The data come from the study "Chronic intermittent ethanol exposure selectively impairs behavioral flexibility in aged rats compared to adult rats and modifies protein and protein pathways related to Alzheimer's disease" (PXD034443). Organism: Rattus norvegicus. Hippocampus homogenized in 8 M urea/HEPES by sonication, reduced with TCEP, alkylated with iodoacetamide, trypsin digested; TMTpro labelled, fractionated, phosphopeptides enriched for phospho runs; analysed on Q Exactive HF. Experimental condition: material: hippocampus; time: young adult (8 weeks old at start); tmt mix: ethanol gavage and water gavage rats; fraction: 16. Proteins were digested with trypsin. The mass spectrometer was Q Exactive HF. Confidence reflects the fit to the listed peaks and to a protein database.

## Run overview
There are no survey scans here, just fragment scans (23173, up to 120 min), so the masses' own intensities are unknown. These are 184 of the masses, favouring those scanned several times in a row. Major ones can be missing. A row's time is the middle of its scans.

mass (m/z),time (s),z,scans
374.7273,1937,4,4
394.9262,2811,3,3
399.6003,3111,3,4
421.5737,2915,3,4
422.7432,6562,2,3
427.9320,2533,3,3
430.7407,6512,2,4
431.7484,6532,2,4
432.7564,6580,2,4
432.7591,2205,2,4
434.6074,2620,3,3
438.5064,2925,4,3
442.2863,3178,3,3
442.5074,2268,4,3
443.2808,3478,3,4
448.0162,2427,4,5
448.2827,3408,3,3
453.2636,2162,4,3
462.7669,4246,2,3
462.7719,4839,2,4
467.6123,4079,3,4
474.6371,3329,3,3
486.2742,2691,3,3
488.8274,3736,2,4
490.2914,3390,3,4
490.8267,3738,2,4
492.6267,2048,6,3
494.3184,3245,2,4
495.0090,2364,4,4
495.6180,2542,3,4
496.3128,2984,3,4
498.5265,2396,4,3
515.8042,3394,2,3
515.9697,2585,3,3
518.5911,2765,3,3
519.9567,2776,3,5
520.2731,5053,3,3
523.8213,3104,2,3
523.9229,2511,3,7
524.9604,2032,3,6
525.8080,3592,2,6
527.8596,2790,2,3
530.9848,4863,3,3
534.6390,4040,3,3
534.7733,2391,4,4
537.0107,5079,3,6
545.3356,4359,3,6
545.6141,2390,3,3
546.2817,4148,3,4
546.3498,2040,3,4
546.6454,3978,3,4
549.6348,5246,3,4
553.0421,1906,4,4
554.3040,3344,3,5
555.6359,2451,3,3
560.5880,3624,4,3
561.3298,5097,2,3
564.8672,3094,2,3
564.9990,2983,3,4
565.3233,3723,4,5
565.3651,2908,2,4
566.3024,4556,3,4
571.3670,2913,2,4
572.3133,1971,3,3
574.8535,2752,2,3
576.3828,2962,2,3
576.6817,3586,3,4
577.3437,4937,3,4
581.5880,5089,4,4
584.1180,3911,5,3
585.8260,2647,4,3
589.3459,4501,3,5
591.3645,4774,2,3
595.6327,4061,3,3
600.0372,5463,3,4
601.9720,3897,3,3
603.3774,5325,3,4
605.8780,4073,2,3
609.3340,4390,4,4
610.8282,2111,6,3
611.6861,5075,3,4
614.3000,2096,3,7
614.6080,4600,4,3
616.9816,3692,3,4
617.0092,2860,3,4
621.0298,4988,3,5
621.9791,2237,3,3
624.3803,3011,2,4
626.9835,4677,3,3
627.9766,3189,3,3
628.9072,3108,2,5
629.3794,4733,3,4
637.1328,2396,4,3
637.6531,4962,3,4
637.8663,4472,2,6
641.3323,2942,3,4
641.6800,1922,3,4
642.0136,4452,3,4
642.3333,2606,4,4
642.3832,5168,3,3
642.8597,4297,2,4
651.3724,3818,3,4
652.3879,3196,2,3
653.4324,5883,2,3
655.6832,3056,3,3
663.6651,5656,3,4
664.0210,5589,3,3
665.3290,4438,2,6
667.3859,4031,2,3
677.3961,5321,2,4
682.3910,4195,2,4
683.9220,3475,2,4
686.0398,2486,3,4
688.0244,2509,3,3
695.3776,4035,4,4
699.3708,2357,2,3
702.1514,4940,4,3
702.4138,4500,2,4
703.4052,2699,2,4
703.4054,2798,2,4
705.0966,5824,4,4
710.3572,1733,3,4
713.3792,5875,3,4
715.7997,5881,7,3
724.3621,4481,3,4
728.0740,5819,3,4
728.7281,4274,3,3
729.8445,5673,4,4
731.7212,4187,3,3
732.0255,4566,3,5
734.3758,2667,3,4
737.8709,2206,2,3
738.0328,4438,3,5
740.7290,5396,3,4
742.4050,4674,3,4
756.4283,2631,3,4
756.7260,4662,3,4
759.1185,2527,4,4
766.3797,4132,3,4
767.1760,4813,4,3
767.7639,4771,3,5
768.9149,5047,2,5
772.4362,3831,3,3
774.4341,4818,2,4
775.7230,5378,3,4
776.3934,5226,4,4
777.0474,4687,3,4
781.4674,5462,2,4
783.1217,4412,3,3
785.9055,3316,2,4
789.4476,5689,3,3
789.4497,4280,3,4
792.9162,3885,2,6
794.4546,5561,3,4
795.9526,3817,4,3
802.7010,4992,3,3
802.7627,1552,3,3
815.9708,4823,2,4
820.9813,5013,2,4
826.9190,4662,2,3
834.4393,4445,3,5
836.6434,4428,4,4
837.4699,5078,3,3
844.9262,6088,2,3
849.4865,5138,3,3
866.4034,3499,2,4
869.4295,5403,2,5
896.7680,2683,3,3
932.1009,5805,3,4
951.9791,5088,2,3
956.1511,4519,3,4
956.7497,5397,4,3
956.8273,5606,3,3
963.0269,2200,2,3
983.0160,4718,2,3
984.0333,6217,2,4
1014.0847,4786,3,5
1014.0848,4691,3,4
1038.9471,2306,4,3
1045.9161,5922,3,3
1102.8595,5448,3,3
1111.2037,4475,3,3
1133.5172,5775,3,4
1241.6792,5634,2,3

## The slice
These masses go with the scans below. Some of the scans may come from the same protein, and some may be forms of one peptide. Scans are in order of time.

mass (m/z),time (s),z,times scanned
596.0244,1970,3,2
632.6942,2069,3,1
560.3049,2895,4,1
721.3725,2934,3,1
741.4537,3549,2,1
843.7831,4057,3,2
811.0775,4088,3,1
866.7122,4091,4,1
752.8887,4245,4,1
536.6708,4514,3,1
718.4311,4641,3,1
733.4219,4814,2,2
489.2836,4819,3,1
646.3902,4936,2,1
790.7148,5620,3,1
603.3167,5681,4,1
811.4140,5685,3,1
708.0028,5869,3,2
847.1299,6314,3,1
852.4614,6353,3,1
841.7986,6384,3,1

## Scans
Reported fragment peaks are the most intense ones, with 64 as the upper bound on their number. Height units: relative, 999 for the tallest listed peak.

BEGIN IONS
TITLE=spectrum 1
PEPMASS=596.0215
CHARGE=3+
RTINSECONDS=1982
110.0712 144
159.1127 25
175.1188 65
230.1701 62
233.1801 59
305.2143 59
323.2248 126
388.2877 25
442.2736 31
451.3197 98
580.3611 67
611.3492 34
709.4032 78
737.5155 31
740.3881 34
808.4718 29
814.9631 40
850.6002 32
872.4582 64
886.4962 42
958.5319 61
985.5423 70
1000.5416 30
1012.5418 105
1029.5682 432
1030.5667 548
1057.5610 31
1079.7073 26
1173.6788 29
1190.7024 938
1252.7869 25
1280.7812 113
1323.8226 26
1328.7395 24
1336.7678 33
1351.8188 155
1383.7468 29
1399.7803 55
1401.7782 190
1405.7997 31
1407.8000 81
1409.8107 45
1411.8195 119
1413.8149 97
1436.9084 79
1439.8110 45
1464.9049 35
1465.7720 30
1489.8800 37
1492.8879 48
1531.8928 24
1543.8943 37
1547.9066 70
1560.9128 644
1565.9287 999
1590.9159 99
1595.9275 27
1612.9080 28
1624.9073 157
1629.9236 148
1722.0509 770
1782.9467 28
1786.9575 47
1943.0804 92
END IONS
Likeliest peptide: [TMTpro]-K[TMTpro]ITQSNAIM[Oxidation]R
P(correct): 0.90
Source protein: Glutathione S-transferase Mu 1 (Gstm1, P04905)
Fragment matches:
175.1188	y1
737.5155	b1
850.6002	b2
1079.7073	b4
1280.7812	b6
1351.8188	b7
1464.9049	b8
442.2736	y4-CH4SO
872.4582	y8-CH4SO
985.5423	y9-CH4SO
1252.7869	a6
1323.8226	a7
1436.9084	a8
305.2143	whole tag

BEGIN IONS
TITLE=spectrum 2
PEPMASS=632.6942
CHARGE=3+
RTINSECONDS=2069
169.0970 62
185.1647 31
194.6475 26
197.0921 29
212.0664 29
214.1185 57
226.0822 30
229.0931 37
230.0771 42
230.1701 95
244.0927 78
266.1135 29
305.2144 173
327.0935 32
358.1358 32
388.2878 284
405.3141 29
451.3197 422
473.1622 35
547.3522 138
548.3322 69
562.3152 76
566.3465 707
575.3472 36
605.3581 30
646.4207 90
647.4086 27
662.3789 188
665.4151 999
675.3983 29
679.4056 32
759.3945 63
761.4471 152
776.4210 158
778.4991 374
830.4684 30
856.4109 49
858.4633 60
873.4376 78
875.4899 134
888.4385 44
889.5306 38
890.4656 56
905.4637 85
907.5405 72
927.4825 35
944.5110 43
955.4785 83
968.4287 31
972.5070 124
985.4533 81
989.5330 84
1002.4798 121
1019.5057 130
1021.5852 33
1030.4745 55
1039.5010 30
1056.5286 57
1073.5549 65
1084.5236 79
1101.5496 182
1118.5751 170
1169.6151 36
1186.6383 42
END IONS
Likeliest peptide: VNK[TMTpro]DNNEIVDK[TMTpro]
P(correct): 0.99
Source protein: Active breakpoint cluster region-related protein (Abr, A0A0G2JTR4)
Fragment matches:
451.3197	y1
566.3465	y2
665.4151	y3
778.4991	y4
907.5405	y5
1021.5852	y6
214.1185	b2
646.4207	b3
761.4471	b4
875.4899	b5
989.5330	b6
1118.5751	b7
548.3322	y2-H2O
647.4086	y3-H2O
889.5306	y5-H2O
197.0921	b2-NH3
858.4633	b5-NH3
972.5070	b6-NH3
1101.5496	b7-NH3
226.0822	NE-H2O internal
229.0931	NN internal
230.0771	DN internal
244.0927	NE internal
358.1358	NNE internal
473.1622	DNNE internal
547.3522	NK[TMTpro] internal
662.3789	NK[TMTpro]D internal
776.4210	NK[TMTpro]DN internal
305.2144	whole tag

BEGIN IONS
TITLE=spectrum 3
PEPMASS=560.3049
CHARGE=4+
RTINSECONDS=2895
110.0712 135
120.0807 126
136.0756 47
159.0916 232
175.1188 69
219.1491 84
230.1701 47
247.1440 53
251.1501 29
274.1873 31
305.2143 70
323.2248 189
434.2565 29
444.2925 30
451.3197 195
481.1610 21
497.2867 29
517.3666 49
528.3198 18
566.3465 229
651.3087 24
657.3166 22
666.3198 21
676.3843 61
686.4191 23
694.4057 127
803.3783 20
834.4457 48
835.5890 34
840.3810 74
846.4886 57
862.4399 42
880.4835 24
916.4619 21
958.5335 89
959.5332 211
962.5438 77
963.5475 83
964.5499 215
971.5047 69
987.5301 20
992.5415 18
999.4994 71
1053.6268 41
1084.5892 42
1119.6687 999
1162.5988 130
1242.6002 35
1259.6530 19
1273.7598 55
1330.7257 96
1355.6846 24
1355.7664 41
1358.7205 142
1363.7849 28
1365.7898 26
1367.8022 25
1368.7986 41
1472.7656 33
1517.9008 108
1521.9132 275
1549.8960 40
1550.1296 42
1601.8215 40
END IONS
Likeliest peptide: [TMTpro]-FVIHC[Carbamidomethyl]NSPVWGADK[TMTpro]
P(correct): 0.99
Source protein: Core histone macro-H2A.1 (Macroh2a1, Q02874)
Fragment matches:
451.3197	y1
566.3465	y2
694.4057	y4
880.4835	y5
1162.5988	b7
1259.6530	b8
1358.7205	b9
1601.8215	b11
1330.7257	a9
110.0712	immonium H
120.0807	immonium F
159.0916	immonium W
305.2143	whole tag

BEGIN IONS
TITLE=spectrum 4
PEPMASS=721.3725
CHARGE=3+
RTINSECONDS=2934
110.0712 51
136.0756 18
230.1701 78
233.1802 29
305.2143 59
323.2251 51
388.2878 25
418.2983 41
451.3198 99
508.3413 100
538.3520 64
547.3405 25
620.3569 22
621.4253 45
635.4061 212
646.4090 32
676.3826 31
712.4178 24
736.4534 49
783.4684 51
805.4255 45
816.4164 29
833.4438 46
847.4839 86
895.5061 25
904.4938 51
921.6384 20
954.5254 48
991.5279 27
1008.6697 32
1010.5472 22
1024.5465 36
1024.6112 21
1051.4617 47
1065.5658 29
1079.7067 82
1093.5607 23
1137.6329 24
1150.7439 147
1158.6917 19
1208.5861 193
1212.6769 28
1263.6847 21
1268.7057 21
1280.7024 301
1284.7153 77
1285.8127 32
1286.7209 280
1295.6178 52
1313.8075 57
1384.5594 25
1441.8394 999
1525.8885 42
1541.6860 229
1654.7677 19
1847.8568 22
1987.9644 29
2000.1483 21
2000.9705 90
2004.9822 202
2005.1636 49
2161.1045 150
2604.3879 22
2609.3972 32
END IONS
Likeliest peptide: [TMTpro]-REENPYDSMDIGK[TMTpro]
P(correct): 0.99
Source protein: Angiotensin-converting enzyme 2 (Ace2, Q5EGZ1)
Fragment matches:
451.3198	y1
508.3413	y2
621.4253	y3
736.4534	y4
954.5254	y6
833.4438	b4
1093.5607	b6
1208.5861	b7
1295.6178	b8
1541.6860	b10
1654.7677	b11
816.4164	b4-NH3
1065.5658	a6
136.0756	immonium Y
305.2143	whole tag

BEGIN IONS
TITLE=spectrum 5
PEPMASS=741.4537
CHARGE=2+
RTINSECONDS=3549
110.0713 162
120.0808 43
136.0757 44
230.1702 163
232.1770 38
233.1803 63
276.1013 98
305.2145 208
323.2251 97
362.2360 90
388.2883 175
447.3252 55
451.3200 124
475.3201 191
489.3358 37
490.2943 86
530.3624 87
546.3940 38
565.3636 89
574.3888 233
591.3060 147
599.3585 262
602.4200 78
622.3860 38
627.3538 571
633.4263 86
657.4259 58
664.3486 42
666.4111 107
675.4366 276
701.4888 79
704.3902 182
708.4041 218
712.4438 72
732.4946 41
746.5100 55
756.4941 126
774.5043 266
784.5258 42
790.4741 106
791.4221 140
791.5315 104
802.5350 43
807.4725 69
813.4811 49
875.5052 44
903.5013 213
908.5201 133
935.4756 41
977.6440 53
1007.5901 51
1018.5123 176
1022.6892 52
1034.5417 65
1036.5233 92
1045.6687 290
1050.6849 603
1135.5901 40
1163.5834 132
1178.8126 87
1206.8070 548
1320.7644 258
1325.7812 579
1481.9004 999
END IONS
Likeliest peptide: [TMTpro]-GLVTVK[TMTpro]PC[Carbamidomethyl]
P(correct): 0.99
Source protein: Glypican 4 (Gpc4, Q642B0)
Fragment matches:
276.1013	y2
708.4041	y3
807.4725	y4
908.5201	y5
1007.5901	y6
362.2360	b1
475.3201	b2
574.3888	b3
675.4366	b4
774.5043	b5
1206.8070	b6
657.4259	b4-H2O
756.4941	b5-H2O
447.3252	a2
546.3940	a3
746.5100	a5
1178.8126	a6
1481.9004	precursor
633.4263	TVK[TMTpro] internal
732.4946	VTVK[TMTpro] internal
305.2145	whole tag

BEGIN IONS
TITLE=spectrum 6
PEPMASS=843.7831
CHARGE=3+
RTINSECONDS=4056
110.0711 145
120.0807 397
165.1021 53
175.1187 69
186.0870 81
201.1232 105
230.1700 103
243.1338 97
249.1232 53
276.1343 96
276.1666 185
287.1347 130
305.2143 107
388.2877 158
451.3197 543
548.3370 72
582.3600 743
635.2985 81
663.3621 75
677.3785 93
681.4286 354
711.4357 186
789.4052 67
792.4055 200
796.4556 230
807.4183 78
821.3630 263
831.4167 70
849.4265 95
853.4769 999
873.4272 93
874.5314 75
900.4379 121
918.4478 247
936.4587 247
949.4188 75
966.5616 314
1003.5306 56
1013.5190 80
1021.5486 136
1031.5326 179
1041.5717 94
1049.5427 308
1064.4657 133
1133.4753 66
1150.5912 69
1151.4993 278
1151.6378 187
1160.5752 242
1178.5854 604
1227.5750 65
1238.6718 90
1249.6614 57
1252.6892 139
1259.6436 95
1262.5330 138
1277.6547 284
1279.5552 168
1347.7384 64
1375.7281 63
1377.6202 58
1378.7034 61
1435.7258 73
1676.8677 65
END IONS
Likeliest peptide: EDK[TMTpro]DGSLEVTGQLGDVMK[TMTpro]
P(correct): 0.99
Source protein: Lon protease homolog, mitochondrial (Lonp1, Q924S5)
Fragment matches:
451.3197	y1
582.3600	y2
681.4286	y3
796.4556	y4
853.4769	y5
966.5616	y6
1151.6378	y8
1252.6892	y9
677.3785	b3
792.4055	b4
849.4265	b5
936.4587	b6
1049.5427	b7
1178.5854	b8
1277.6547	b9
1378.7034	b10
1435.7258	b11
1676.8677	b13
831.4167	b5-H2O
918.4478	b6-H2O
1031.5326	b7-H2O
1160.5752	b8-H2O
1259.6436	b9-H2O
1021.5486	a7
1150.5912	a8
1249.6614	a9
186.0870	GQ internal
201.1232	SL internal
243.1338	LE internal
287.1347	TGQ internal
548.3370	DK[TMTpro] internal
663.3621	DK[TMTpro]D internal
305.2143	whole tag

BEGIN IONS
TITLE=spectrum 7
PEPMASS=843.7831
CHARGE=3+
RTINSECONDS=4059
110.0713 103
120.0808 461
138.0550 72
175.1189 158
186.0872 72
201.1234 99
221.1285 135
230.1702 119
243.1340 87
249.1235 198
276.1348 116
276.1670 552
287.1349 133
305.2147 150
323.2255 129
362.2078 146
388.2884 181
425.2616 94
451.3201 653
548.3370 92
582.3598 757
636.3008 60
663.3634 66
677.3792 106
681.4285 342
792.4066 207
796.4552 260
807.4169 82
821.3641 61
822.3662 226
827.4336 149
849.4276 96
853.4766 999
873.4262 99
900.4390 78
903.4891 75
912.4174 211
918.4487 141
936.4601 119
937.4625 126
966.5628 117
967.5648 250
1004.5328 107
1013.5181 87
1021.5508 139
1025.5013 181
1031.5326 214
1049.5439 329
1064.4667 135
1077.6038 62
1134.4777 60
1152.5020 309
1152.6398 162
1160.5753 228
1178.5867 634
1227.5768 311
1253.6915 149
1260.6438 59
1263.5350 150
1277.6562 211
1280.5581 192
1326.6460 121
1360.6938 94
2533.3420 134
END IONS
Same precursor as scan 6 and at about the same time. The peaks in common include scan 6's b8, b9, y1, y2, y3, y4, y5 and y6.
Likeliest peptide: EDK[TMTpro]DGSLEVTGQLGDVMK[TMTpro]
P(correct): 0.99
Source protein: Lon protease homolog, mitochondrial (Lonp1, Q924S5)
Fragment matches:
451.3201	y1
582.3598	y2
681.4285	y3
796.4552	y4
853.4766	y5
966.5628	y6
677.3792	b3
792.4066	b4
849.4276	b5
936.4601	b6
1049.5439	b7
1178.5867	b8
1277.6562	b9
1077.6038	y7-NH3
918.4487	b6-H2O
1031.5326	b7-H2O
1160.5753	b8-H2O
1360.6938	b10-H2O
1021.5508	a7
186.0872	GQ internal
201.1234	SL internal
243.1340	LE internal
287.1349	TGQ internal
548.3370	DK[TMTpro] internal
663.3634	DK[TMTpro]D internal
305.2147	whole tag
937.4625	b6 isotope

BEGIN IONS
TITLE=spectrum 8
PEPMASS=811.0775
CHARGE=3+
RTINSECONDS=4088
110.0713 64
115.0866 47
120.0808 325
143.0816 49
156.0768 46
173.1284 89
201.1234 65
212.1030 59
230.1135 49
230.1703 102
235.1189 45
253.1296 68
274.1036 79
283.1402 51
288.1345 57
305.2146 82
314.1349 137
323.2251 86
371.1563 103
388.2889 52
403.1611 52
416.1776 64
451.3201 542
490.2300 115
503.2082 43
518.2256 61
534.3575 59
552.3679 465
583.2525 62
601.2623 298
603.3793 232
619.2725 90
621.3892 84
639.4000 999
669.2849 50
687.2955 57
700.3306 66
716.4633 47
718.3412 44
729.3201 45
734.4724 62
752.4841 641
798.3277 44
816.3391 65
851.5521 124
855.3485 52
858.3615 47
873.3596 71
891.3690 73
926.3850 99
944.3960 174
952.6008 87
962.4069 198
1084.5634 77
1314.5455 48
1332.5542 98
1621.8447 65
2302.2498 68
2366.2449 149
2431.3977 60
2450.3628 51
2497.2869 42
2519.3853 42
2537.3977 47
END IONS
Likeliest peptide: AASADSTTEGAPTDGFTVLSTK[TMTpro]
P(correct): 0.99
Source protein: Core histone macro-H2A.1 (Macroh2a1, Q02874)
Fragment matches:
451.3201	y1
552.3679	y2
639.4000	y3
752.4841	y4
851.5521	y5
952.6008	y6
143.0816	b2
230.1135	b3
416.1776	b5
503.2082	b6
891.3690	b10
962.4069	b11
1332.5542	b15
534.3575	y2-H2O
621.3892	y3-H2O
734.4724	y4-H2O
212.1030	b3-H2O
283.1402	b4-H2O
687.2955	b8-H2O
816.3391	b9-H2O
873.3596	b10-H2O
944.3960	b11-H2O
1314.5455	b15-H2O
115.0866	a2
173.1284	TV-CO internal
201.1234	TV internal
274.1036	SAD internal
314.1349	PTD internal
371.1563	PTDG internal
518.2256	PTDGF internal
619.2725	PTDGFT internal
120.0808	immonium F
305.2146	whole tag

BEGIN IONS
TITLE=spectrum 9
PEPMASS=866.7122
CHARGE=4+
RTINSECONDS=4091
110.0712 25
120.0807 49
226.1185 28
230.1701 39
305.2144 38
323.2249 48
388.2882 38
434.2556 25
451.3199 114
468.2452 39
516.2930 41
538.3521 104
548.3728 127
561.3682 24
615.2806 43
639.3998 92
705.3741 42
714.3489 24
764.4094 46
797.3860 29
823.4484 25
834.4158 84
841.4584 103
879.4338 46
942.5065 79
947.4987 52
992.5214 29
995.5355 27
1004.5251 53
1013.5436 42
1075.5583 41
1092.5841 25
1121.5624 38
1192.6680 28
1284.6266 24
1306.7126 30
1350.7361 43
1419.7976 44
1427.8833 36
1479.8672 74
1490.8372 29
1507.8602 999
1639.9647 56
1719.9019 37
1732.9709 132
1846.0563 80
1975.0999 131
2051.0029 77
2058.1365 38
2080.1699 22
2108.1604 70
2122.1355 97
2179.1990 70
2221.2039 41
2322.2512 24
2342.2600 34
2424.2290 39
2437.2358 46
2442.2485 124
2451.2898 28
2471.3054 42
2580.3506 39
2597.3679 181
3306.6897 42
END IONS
Likeliest peptide: [TMTpro]-EVGDELGAK[TMTpro]PQLEM[Oxidation]VTEATSDTSK[TMTpro]
P(correct): 0.99
Source protein: Lon protease homolog, mitochondrial (Lonp1, Q924S5)
Fragment matches:
451.3199	y1
538.3521	y2
639.3998	y3
841.4584	y5
942.5065	y6
1013.5436	y7
434.2556	b1
705.3741	b4
834.4158	b5
947.4987	b6
1004.5251	b7
1075.5583	b8
1507.8602	b9
1732.9709	b11
1846.0563	b12
1975.0999	b13
2122.1355	b14
2221.2039	b15
2322.2512	b16
2451.2898	b17
823.4484	y5-H2O
995.5355	y7-H2O
1306.7126	y19-H2O++
1490.8372	b9-NH3
2058.1365	b14-CH4SO
1479.8672	a9
226.1185	PQ internal
468.2452	PQLE internal
561.3682	GAK[TMTpro] internal
615.2806	PQLEM[Oxidation] internal
714.3489	PQLEM[Oxidation]V internal
305.2144	whole tag

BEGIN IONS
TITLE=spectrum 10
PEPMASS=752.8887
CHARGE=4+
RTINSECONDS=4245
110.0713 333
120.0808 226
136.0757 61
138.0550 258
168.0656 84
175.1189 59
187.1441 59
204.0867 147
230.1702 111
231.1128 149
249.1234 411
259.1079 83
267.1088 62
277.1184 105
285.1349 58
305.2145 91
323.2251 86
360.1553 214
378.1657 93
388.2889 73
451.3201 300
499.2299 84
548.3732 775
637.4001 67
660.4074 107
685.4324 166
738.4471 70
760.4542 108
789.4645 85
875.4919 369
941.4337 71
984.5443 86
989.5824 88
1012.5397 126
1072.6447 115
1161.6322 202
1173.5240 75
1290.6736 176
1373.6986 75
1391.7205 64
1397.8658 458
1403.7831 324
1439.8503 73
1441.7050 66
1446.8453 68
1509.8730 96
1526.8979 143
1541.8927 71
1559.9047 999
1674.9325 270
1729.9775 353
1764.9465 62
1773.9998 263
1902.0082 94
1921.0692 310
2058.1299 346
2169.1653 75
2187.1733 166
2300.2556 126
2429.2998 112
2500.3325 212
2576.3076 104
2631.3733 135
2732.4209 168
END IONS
Likeliest peptide: EFTMAEIEHFVDPTEK[TMTpro]DHPK[TMTpro]
P(correct): 0.99
Source protein: Glycine--tRNA ligase (Gars1, Q5I0G4)
Fragment matches:
451.3201	y1
548.3732	y2
685.4324	y3
1559.9047	y8
1674.9325	y9
1773.9998	y10
1921.0692	y11
2058.1299	y12
2187.1733	y13
2300.2556	y14
2429.2998	y15
2500.3325	y16
2631.3733	y17
2732.4209	y18
277.1184	b2
378.1657	b3
1541.8927	y8-H2O
2169.1653	y13-H2O
259.1079	b2-H2O
360.1553	b3-H2O
249.1234	a2
267.1088	EH internal
285.1349	HF internal
499.2299	HFVD internal
760.4542	PTEK[TMTpro] internal
1012.5397	PTEK[TMTpro]DH internal
110.0713	immonium H
120.0808	immonium F
305.2145	whole tag

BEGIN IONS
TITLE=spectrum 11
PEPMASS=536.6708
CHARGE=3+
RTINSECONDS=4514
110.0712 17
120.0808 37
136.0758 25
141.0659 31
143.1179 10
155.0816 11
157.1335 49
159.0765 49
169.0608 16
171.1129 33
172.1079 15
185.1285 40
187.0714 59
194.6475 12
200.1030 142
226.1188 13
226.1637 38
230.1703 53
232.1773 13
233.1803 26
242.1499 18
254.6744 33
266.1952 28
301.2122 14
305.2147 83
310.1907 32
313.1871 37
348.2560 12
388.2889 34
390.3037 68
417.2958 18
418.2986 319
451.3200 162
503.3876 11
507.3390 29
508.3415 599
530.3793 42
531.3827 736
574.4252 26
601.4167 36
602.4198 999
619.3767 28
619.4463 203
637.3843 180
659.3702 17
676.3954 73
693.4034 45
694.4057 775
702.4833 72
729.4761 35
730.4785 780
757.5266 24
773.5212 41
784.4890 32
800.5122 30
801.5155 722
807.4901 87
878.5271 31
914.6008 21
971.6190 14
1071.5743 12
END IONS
Likeliest peptide: [TMTpro]-ILAQALGEGK[TMTpro]
P(correct): 0.99
Source protein: Nocturnin (Noct, Q9ET55)
Fragment matches:
451.3200	y1
226.1637	y1++
508.3415	y2
254.6744	y2++
637.3843	y3
694.4057	y4
807.4901	y5
878.5271	y6
418.2986	b1
531.3827	b2
602.4198	b3
730.4785	b4
801.5155	b5
914.6008	b6
971.6190	b7
619.3767	y3-H2O
310.1907	y3-H2O++
676.3954	y4-H2O
784.4890	b5-NH3
390.3037	a1
503.3876	a2
574.4252	a3
702.4833	a4
773.5212	a5
143.1179	LG-CO internal
157.1335	LA-CO internal
159.0765	GE-CO internal
169.0608	GE-H2O internal
171.1129	LG internal
172.1079	AQ-CO internal
185.1285	LA internal
187.0714	GE internal
200.1030	AQ internal
242.1499	ALG internal
313.1871	LAQ internal
305.2147	whole tag

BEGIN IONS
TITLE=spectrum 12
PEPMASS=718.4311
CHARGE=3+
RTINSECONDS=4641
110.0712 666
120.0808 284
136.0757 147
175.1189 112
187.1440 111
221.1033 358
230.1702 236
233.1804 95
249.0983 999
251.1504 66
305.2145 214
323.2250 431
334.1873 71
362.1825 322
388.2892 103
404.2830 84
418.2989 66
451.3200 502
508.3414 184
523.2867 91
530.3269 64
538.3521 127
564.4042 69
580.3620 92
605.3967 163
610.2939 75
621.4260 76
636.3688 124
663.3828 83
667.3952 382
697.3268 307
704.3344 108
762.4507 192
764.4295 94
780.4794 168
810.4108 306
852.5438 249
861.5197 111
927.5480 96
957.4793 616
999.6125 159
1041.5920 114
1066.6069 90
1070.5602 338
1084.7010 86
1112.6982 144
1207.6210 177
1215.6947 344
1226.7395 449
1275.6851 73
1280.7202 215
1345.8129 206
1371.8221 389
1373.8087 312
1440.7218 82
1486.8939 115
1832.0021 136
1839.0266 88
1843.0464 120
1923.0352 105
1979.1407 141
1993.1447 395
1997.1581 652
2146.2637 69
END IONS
Likeliest peptide: [TMTpro]-K[TMTpro]DFINFISEK[TMTpro]
P(correct): 0.99
Source protein: Thioredoxin-related transmembrane protein 1 (Tmx1, A0A8I6A1Z5)
Fragment matches:
451.3200	y1
580.3620	y2
667.3952	y3
780.4794	y4
927.5480	y5
1041.5920	y6
852.5438	b2
999.6125	b3
1112.6982	b4
1226.7395	b5
1373.8087	b6
1486.8939	b7
1084.7010	a4
1345.8129	a6
120.0808	immonium F
305.2145	whole tag

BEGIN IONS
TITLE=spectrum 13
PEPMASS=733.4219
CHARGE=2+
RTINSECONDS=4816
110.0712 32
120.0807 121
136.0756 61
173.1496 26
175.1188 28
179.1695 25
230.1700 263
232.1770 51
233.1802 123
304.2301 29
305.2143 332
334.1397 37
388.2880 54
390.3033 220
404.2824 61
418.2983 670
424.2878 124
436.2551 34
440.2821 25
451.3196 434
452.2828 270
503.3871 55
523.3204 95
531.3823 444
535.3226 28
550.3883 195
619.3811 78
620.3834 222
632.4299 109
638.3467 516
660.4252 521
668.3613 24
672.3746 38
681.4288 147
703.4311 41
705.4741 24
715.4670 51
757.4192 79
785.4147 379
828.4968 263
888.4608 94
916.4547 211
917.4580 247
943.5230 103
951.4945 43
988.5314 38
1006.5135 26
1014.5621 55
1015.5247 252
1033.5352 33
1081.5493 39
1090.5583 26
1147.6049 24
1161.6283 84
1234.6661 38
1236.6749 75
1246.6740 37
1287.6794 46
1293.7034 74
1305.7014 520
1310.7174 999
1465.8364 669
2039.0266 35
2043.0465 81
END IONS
Likeliest peptide: [TMTpro]-FADFMVK[TMTpro]
P(correct): 0.99
Source protein: Glycine--tRNA ligase (Gars1, Q5I0G4)
Fragment matches:
451.3196	y1
550.3883	y2
681.4288	y3
828.4968	y4
943.5230	y5
1014.5621	y6
452.2828	b1
523.3204	b2
638.3467	b3
785.4147	b4
916.4547	b5
1015.5247	b6
424.2878	a1
757.4192	a4
888.4608	a5
1465.8364	precursor
334.1397	ADF internal
120.0807	immonium F
305.2143	whole tag

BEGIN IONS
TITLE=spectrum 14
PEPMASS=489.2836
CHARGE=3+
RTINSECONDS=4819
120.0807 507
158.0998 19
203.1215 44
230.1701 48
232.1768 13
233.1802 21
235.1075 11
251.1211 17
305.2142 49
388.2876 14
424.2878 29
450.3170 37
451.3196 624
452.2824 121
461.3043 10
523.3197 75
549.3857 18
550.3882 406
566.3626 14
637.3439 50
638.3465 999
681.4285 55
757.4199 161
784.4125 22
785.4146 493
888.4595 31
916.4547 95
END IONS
The same neutral mass as scan 13, in a different charge state and at about the same time. The peaks in common include that scan's b1, b2, b3, b4, b5, y1, y2 and y3.
Likeliest peptide: [TMTpro]-FADFMVK[TMTpro]
P(correct): 0.99
Source protein: Glycine--tRNA ligase (Gars1, Q5I0G4)
Fragment matches:
451.3196	y1
550.3882	y2
681.4285	y3
452.2824	b1
523.3197	b2
638.3465	b3
785.4146	b4
916.4547	b5
424.2878	a1
757.4199	a4
888.4595	a5
120.0807	immonium F
305.2142	whole tag

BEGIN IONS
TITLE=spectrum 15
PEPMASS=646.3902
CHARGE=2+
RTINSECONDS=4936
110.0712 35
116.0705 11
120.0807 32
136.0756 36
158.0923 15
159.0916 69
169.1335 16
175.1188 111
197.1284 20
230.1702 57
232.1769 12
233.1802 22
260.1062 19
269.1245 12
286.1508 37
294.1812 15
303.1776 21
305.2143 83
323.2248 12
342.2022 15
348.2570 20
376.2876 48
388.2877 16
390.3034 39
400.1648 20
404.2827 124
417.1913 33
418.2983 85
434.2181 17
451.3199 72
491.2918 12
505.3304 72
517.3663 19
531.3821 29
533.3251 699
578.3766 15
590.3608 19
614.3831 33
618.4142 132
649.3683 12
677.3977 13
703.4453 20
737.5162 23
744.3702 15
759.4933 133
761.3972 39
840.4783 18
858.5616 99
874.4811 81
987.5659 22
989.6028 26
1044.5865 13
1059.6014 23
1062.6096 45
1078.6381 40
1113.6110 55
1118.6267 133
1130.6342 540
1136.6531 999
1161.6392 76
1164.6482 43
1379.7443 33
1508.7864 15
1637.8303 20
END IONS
Likeliest peptide: [TMTpro]-IIDIVMQR
P(correct): 0.99
Source protein: Kinesin-like protein KIF21B (Kif21b, F1M5N7)
Fragment matches:
175.1188	y1
303.1776	y2
434.2181	y3
761.3972	y6
874.4811	y7
418.2983	b1
531.3821	b2
759.4933	b4
858.5616	b5
989.6028	b6
158.0923	y1-NH3
286.1508	y2-NH3
417.1913	y3-NH3
744.3702	y6-NH3
390.3034	a1
618.4142	a3
305.2143	whole tag

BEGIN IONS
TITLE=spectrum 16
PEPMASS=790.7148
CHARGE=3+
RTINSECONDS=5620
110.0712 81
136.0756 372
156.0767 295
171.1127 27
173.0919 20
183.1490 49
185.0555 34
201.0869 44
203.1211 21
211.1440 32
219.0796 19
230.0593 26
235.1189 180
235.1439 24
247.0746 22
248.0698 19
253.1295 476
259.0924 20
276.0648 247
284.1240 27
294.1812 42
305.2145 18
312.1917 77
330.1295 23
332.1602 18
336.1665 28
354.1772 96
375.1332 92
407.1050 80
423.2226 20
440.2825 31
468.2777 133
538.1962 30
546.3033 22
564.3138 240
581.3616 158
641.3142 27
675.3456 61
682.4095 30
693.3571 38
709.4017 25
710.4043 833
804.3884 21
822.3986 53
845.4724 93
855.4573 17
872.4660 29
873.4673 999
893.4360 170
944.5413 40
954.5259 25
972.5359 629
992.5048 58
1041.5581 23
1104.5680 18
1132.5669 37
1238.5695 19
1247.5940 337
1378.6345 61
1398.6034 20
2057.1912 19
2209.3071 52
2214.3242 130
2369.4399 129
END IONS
Likeliest peptide: [TMTpro]-YIEYVC[Carbamidomethyl]DMVAEEPITPH
P(correct): 0.99
Source protein: Cyclin-G-associated kinase (Gak, P97874)
Fragment matches:
156.0767	y1
253.1295	y2
354.1772	y3
564.3138	y5
693.3571	y6
822.3986	y7
893.4360	y8
992.5048	y9
1238.5695	y11
1398.6034	y12
468.2777	b1
581.3616	b2
710.4043	b3
873.4673	b4
972.5359	b5
1132.5669	b6
1247.5940	b7
1378.6345	b8
235.1189	y2-H2O
336.1665	y3-H2O
546.3033	y5-H2O
675.3456	y6-H2O
804.3884	y7-H2O
855.4573	b4-H2O
954.5259	b5-H2O
440.2825	a1
682.4095	a3
845.4724	a4
944.5413	a5
1104.5680	a6
171.1127	VA internal
173.0919	AE-CO internal
183.1490	PI-CO internal
201.0869	AE internal
211.1440	PI internal
219.0796	DM-CO internal
247.0746	DM internal
248.0698	C[Carbamidomethyl]D-CO internal
259.0924	EE internal
276.0648	C[Carbamidomethyl]D internal
294.1812	PIT-H2O internal
312.1917	PIT internal
330.1295	AEE internal
375.1332	VC[Carbamidomethyl]D internal
407.1050	C[Carbamidomethyl]DM internal
538.1962	YVC[Carbamidomethyl]D internal
110.0712	immonium H
136.0756	immonium Y
305.2145	whole tag

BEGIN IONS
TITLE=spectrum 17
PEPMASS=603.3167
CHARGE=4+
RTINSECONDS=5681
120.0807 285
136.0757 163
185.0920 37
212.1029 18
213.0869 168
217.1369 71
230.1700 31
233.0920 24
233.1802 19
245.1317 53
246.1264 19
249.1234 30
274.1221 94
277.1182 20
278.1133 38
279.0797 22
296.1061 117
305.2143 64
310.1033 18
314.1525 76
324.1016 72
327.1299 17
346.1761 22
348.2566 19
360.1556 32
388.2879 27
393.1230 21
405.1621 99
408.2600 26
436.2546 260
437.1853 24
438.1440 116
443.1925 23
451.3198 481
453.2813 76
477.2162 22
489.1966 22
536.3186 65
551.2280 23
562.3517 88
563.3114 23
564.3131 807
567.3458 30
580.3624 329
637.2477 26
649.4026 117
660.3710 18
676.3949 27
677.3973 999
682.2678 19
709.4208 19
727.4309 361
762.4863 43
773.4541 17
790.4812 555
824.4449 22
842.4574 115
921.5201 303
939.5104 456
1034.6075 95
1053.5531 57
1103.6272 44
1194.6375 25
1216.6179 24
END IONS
Likeliest peptide: [TMTpro]-MQLIMLC[Carbamidomethyl]YNPDFEK[TMTpro]
P(correct): 0.99
Source protein: Glutathione S-transferase Mu 1 (Gstm1, P04905)
Fragment matches:
451.3198	y1
580.3624	y2
727.4309	y3
842.4574	y4
939.5104	y5
1053.5531	y6
1216.6179	y7
436.2546	b1
564.3131	b2
677.3973	b3
790.4812	b4
921.5201	b5
1034.6075	b6
1194.6375	b7
562.3517	y2-H2O
709.4208	y3-H2O
824.4449	y4-H2O
660.3710	b3-NH3
773.4541	b4-NH3
408.2600	a1
536.3186	a2
649.4026	a3
762.4863	a4
185.0920	PD-CO internal
212.1029	NP internal
213.0869	PD internal
217.1369	IM-CO internal
245.1317	IM internal
246.1264	LC[Carbamidomethyl]-CO internal
249.1234	FE-CO internal
274.1221	LC[Carbamidomethyl] internal
277.1182	FE internal
278.1133	YN internal
296.1061	C[Carbamidomethyl]Y-CO internal
324.1016	C[Carbamidomethyl]Y internal
327.1299	NPD internal
360.1556	PDF internal
405.1621	MLC[Carbamidomethyl] internal
437.1853	LC[Carbamidomethyl]Y internal
438.1440	C[Carbamidomethyl]YN internal
489.1966	PDFE internal
551.2280	LC[Carbamidomethyl]YN internal
120.0807	immonium F
136.0757	immonium Y
305.2143	whole tag

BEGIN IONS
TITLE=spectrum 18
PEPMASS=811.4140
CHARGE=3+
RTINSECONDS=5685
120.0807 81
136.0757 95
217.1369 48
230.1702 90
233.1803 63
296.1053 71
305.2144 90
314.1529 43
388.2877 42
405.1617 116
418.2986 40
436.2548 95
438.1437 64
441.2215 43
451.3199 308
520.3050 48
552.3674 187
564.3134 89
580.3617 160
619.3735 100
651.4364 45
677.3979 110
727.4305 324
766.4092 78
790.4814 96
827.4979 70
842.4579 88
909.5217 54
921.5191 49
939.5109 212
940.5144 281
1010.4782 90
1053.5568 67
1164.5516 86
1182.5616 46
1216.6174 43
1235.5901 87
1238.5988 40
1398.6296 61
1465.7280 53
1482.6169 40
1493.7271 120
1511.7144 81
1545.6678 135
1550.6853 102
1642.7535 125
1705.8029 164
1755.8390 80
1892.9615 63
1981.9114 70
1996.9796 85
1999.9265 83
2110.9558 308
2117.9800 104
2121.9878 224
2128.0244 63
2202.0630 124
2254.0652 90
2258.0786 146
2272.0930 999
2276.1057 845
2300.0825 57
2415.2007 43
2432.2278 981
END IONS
Likeliest peptide: none found

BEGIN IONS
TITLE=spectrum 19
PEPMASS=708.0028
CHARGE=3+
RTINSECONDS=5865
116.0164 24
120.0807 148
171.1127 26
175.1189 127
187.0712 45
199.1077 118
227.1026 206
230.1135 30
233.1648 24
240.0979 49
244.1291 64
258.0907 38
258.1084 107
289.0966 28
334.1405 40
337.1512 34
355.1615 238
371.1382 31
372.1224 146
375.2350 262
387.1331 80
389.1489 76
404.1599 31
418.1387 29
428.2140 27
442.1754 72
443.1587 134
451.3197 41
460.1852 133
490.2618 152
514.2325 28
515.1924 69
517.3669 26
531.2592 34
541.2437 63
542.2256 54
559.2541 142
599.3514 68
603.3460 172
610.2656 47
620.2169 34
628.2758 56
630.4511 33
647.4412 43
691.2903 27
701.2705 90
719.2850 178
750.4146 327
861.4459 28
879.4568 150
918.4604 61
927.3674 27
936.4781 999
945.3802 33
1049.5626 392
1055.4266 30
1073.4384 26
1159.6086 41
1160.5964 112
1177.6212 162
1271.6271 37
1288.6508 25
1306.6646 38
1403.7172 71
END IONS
Likeliest peptide: QEMAVC[Carbamidomethyl]PEQLGEFLDSLR
P(correct): 0.99
Source protein: N-terminal EF-hand calcium-binding protein 2 (Necab2, F1LQY6)
Fragment matches:
175.1189	y1
375.2350	y3
490.2618	y4
603.3460	y5
750.4146	y6
879.4568	y7
936.4781	y8
1049.5626	y9
1177.6212	y10
1306.6646	y11
1403.7172	y12
258.1084	b2
389.1489	b3
460.1852	b4
559.2541	b5
719.2850	b6
945.3802	b8
1073.4384	b9
861.4459	y7-H2O
918.4604	y8-H2O
1159.6086	y10-H2O
1160.5964	y10-NH3
1288.6508	y11-H2O
240.0979	b2-H2O
371.1382	b3-H2O
372.1224	b3-NH3
442.1754	b4-H2O
443.1587	b4-NH3
541.2437	b5-H2O
542.2256	b5-NH3
701.2705	b6-H2O
927.3674	b8-H2O
1055.4266	b9-H2O
230.1135	a2
531.2592	a5
691.2903	a6
171.1127	AV internal
187.0712	GE internal
199.1077	PE-CO internal
227.1026	PE internal
258.0907	C[Carbamidomethyl]P internal
334.1405	GEF internal
337.1512	PEQ-H2O internal
355.1615	PEQ internal
387.1331	C[Carbamidomethyl]PE internal
428.2140	EQLG internal
515.1924	C[Carbamidomethyl]PEQ internal
120.0807	immonium F

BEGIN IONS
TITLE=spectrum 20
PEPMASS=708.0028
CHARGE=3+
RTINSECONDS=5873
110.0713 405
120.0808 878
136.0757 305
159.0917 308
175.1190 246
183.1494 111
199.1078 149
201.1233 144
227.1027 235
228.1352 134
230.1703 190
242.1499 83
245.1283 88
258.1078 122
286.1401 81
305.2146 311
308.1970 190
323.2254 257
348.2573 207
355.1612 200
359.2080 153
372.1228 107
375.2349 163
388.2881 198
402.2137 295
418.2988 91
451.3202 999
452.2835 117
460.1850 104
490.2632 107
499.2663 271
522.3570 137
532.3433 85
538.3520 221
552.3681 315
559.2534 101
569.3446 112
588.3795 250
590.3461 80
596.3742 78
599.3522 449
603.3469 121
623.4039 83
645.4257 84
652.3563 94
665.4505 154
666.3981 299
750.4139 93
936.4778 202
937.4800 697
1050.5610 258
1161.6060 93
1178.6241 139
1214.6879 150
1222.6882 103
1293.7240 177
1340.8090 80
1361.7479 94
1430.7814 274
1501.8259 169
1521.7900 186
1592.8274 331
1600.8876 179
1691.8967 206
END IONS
Same precursor as scan 19 and at about the same time. Shared peaks include scan 19's b4, b5, y1, y3, y4, y5, y6 and y8.
Likeliest peptide: QEMAVC[Carbamidomethyl]PEQLGEFLDSLR
P(correct): 0.98
Source protein: N-terminal EF-hand calcium-binding protein 2 (Necab2, F1LQY6)
Fragment matches:
175.1190	y1
375.2349	y3
490.2632	y4
603.3469	y5
750.4139	y6
936.4778	y8
258.1078	b2
460.1850	b4
559.2534	b5
372.1228	b3-NH3
120.0808	immonium F

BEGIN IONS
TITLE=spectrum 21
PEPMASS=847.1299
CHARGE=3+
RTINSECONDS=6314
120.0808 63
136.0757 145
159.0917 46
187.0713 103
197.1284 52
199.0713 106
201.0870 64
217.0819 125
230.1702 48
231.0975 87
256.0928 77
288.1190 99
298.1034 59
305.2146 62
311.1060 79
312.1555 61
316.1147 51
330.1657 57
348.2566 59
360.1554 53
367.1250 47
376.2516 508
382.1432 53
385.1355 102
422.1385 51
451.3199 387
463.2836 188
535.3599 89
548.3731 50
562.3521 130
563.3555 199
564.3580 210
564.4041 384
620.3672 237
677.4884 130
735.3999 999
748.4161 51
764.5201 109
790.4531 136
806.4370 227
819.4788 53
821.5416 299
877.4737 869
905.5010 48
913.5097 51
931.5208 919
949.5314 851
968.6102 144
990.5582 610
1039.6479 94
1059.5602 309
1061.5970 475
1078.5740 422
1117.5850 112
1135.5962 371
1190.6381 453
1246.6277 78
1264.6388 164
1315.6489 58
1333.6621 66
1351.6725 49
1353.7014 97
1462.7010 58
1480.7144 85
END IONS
Likeliest peptide: [TMTpro]-TVDWALAEYM[Oxidation]AFGSLLK[TMTpro]
P(correct): 0.99
Source protein: 2-oxoglutarate dehydrogenase complex component E1 (Ogdh, Q5XI78) (or a close relative)
Fragment matches:
451.3199	y1
564.4041	y2
677.4884	y3
764.5201	y4
821.5416	y5
968.6102	y6
1039.6479	y7
806.4370	b4
877.4737	b5
990.5582	b6
1061.5970	b7
1190.6381	b8
1353.7014	b9
382.1432	YM[Oxidation]A internal
120.0808	immonium F
136.0757	immonium Y
159.0917	immonium W
305.2146	whole tag

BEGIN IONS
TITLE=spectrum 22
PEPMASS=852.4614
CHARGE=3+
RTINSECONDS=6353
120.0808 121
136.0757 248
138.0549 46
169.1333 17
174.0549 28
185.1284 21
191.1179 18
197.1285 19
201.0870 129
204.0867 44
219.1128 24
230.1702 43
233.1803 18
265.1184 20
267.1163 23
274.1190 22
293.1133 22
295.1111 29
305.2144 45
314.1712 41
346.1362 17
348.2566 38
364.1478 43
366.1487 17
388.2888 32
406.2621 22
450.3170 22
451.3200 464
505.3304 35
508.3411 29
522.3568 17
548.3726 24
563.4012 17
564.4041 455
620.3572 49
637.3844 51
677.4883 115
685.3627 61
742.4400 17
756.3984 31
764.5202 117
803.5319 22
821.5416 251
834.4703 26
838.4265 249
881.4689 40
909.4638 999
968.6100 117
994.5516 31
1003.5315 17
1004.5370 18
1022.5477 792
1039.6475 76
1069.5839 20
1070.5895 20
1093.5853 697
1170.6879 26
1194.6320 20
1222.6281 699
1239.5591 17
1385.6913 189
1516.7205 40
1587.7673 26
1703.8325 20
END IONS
Against scan 21, the neutral mass is about 15.99 Da heavier. Recurring here: scan 21's y1, y2, y3, y4, y5, y6 and y7.
Likeliest peptide: [TMTpro]-TVDW[Dioxidation]ALAEYMAFGSLLK[TMTpro]
P(correct): 0.90
Source protein: 2-oxoglutarate dehydrogenase complex component E1 (Ogdh, Q5XI78) (or a close relative)
Fragment matches:
451.3200	y1
564.4041	y2
677.4883	y3
764.5202	y4
821.5416	y5
968.6100	y6
1039.6475	y7
1170.6879	y8
406.2621	b1
505.3304	b2
620.3572	b3
838.4265	b4
909.4638	b5
1022.5477	b6
1093.5853	b7
1222.6281	b8
1385.6913	b9
1516.7205	b10
1587.7673	b11
803.5319	y5-H2O
1004.5370	b6-H2O
881.4689	a5
994.5516	a6
1194.6320	a8
185.1284	AL internal
191.1179	AF-CO internal
201.0870	AE internal
219.1128	AF internal
265.1184	EY-CO internal
267.1163	YM-CO internal
293.1133	EY internal
295.1111	YM internal
314.1712	LAE internal
364.1478	AEY internal
366.1487	YMA internal
120.0808	immonium F
136.0757	immonium Y
305.2144	whole tag

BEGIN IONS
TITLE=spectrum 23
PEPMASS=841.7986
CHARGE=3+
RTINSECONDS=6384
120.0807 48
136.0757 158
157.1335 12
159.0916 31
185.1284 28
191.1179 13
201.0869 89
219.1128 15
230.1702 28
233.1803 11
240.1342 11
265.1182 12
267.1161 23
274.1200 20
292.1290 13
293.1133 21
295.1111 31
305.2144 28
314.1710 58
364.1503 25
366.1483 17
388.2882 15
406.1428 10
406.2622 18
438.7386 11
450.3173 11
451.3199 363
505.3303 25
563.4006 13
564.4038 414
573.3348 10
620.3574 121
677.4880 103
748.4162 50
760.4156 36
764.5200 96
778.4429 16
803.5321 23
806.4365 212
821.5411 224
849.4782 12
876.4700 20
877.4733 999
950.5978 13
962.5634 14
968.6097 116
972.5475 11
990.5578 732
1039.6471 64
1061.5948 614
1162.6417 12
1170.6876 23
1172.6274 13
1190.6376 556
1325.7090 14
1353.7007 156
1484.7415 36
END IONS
Compared with scan 21, this peptide measures about 15.99 Da lighter. Shared peaks include that scan's b9, y1, y2, y3, y4, y5, y6 and y7.
Likeliest peptide: [TMTpro]-TVDWALAEYMAFGSLLK[TMTpro]
P(correct): 0.99
Source protein: 2-oxoglutarate dehydrogenase complex component E1 (Ogdh, Q5XI78) (or a close relative)
Fragment matches:
451.3199	y1
564.4038	y2
677.4880	y3
764.5200	y4
821.5411	y5
968.6097	y6
1039.6471	y7
1170.6876	y8
406.2622	b1
505.3303	b2
620.3574	b3
806.4365	b4
877.4733	b5
990.5578	b6
1061.5948	b7
1190.6376	b8
1353.7007	b9
1484.7415	b10
803.5321	y5-H2O
950.5978	y6-H2O
972.5475	b6-H2O
1172.6274	b8-H2O
778.4429	a4
849.4782	a5
962.5634	a6
1162.6417	a8
1325.7090	a9
157.1335	AL-CO internal
185.1284	AL internal
191.1179	AF-CO internal
201.0869	AE internal
219.1128	AF internal
265.1182	EY-CO internal
267.1161	YM-CO internal
274.1200	FGS-H2O internal
292.1290	FGS internal
293.1133	EY internal
295.1111	YM internal
314.1710	LAE internal
364.1503	AEY internal
366.1483	YMA internal
120.0807	immonium F
136.0757	immonium Y
159.0916	immonium W
305.2144	whole tag

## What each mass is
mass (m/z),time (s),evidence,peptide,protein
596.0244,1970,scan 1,[TMTpro]-K[TMTpro]ITQSNAIM[Oxidation]R,Gstm1
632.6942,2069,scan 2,VNK[TMTpro]DNNEIVDK[TMTpro],Abr
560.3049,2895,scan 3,[TMTpro]-FVIHC[Carbamidomethyl]NSPVWGADK[TMTpro],Macroh2a1
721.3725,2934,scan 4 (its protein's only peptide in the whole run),[TMTpro]-REENPYDSMDIGK[TMTpro],Ace2 (rests on one peptide)
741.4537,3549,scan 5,[TMTpro]-GLVTVK[TMTpro]PC[Carbamidomethyl],Gpc4
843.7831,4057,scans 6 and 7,EDK[TMTpro]DGSLEVTGQLGDVMK[TMTpro],Lonp1
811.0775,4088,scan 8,AASADSTTEGAPTDGFTVLSTK[TMTpro],Macroh2a1
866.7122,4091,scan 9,[TMTpro]-EVGDELGAK[TMTpro]PQLEM[Oxidation]VTEATSDTSK[TMTpro],Lonp1
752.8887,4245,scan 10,EFTMAEIEHFVDPTEK[TMTpro]DHPK[TMTpro],Gars1
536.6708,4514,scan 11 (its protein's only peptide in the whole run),[TMTpro]-ILAQALGEGK[TMTpro],Noct (rests on one peptide)
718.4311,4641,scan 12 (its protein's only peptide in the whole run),[TMTpro]-K[TMTpro]DFINFISEK[TMTpro],Tmx1 (rests on one peptide)
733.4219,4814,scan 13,[TMTpro]-FADFMVK[TMTpro],Gars1
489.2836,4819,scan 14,[TMTpro]-FADFMVK[TMTpro],Gars1
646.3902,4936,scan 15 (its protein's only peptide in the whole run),[TMTpro]-IIDIVMQR,Kif21b (rests on one peptide)
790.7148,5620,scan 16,[TMTpro]-YIEYVC[Carbamidomethyl]DMVAEEPITPH,Gak
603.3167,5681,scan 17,[TMTpro]-MQLIMLC[Carbamidomethyl]YNPDFEK[TMTpro],Gstm1
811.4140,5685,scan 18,unlabelled,-
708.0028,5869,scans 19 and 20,QEMAVC[Carbamidomethyl]PEQLGEFLDSLR,Necab2
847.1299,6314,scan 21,[TMTpro]-TVDWALAEYM[Oxidation]AFGSLLK[TMTpro],Ogdh (or a close relative)
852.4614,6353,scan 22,[TMTpro]-TVDW[Dioxidation]ALAEYMAFGSLLK[TMTpro],Ogdh (or a close relative)
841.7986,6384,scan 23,[TMTpro]-TVDWALAEYMAFGSLLK[TMTpro],Ogdh (or a close relative)

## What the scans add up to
- Scans 1 and 17: 2 peptides of Glutathione S-transferase Mu 1 (Gstm1, P04905). These scans cover residues 69-78 and 109-122 of its 218 residues.
- Scans 3 and 8: 2 peptides of Core histone macro-H2A.1 (Macroh2a1, Q02874). These scans cover residues 167-188 and 268-281 of its 368 residues.
- Scans 6, 7 and 9: 2 peptides of Lon protease homolog, mitochondrial (Lonp1, Q924S5). These scans cover residues 235-258 and 784-801 of its 950 residues.
- Scans 10, 13 and 14: 2 peptides of Glycine--tRNA ligase (Gars1, Q5I0G4). These scans cover residues 187-193 and 334-353 of its 728 residues.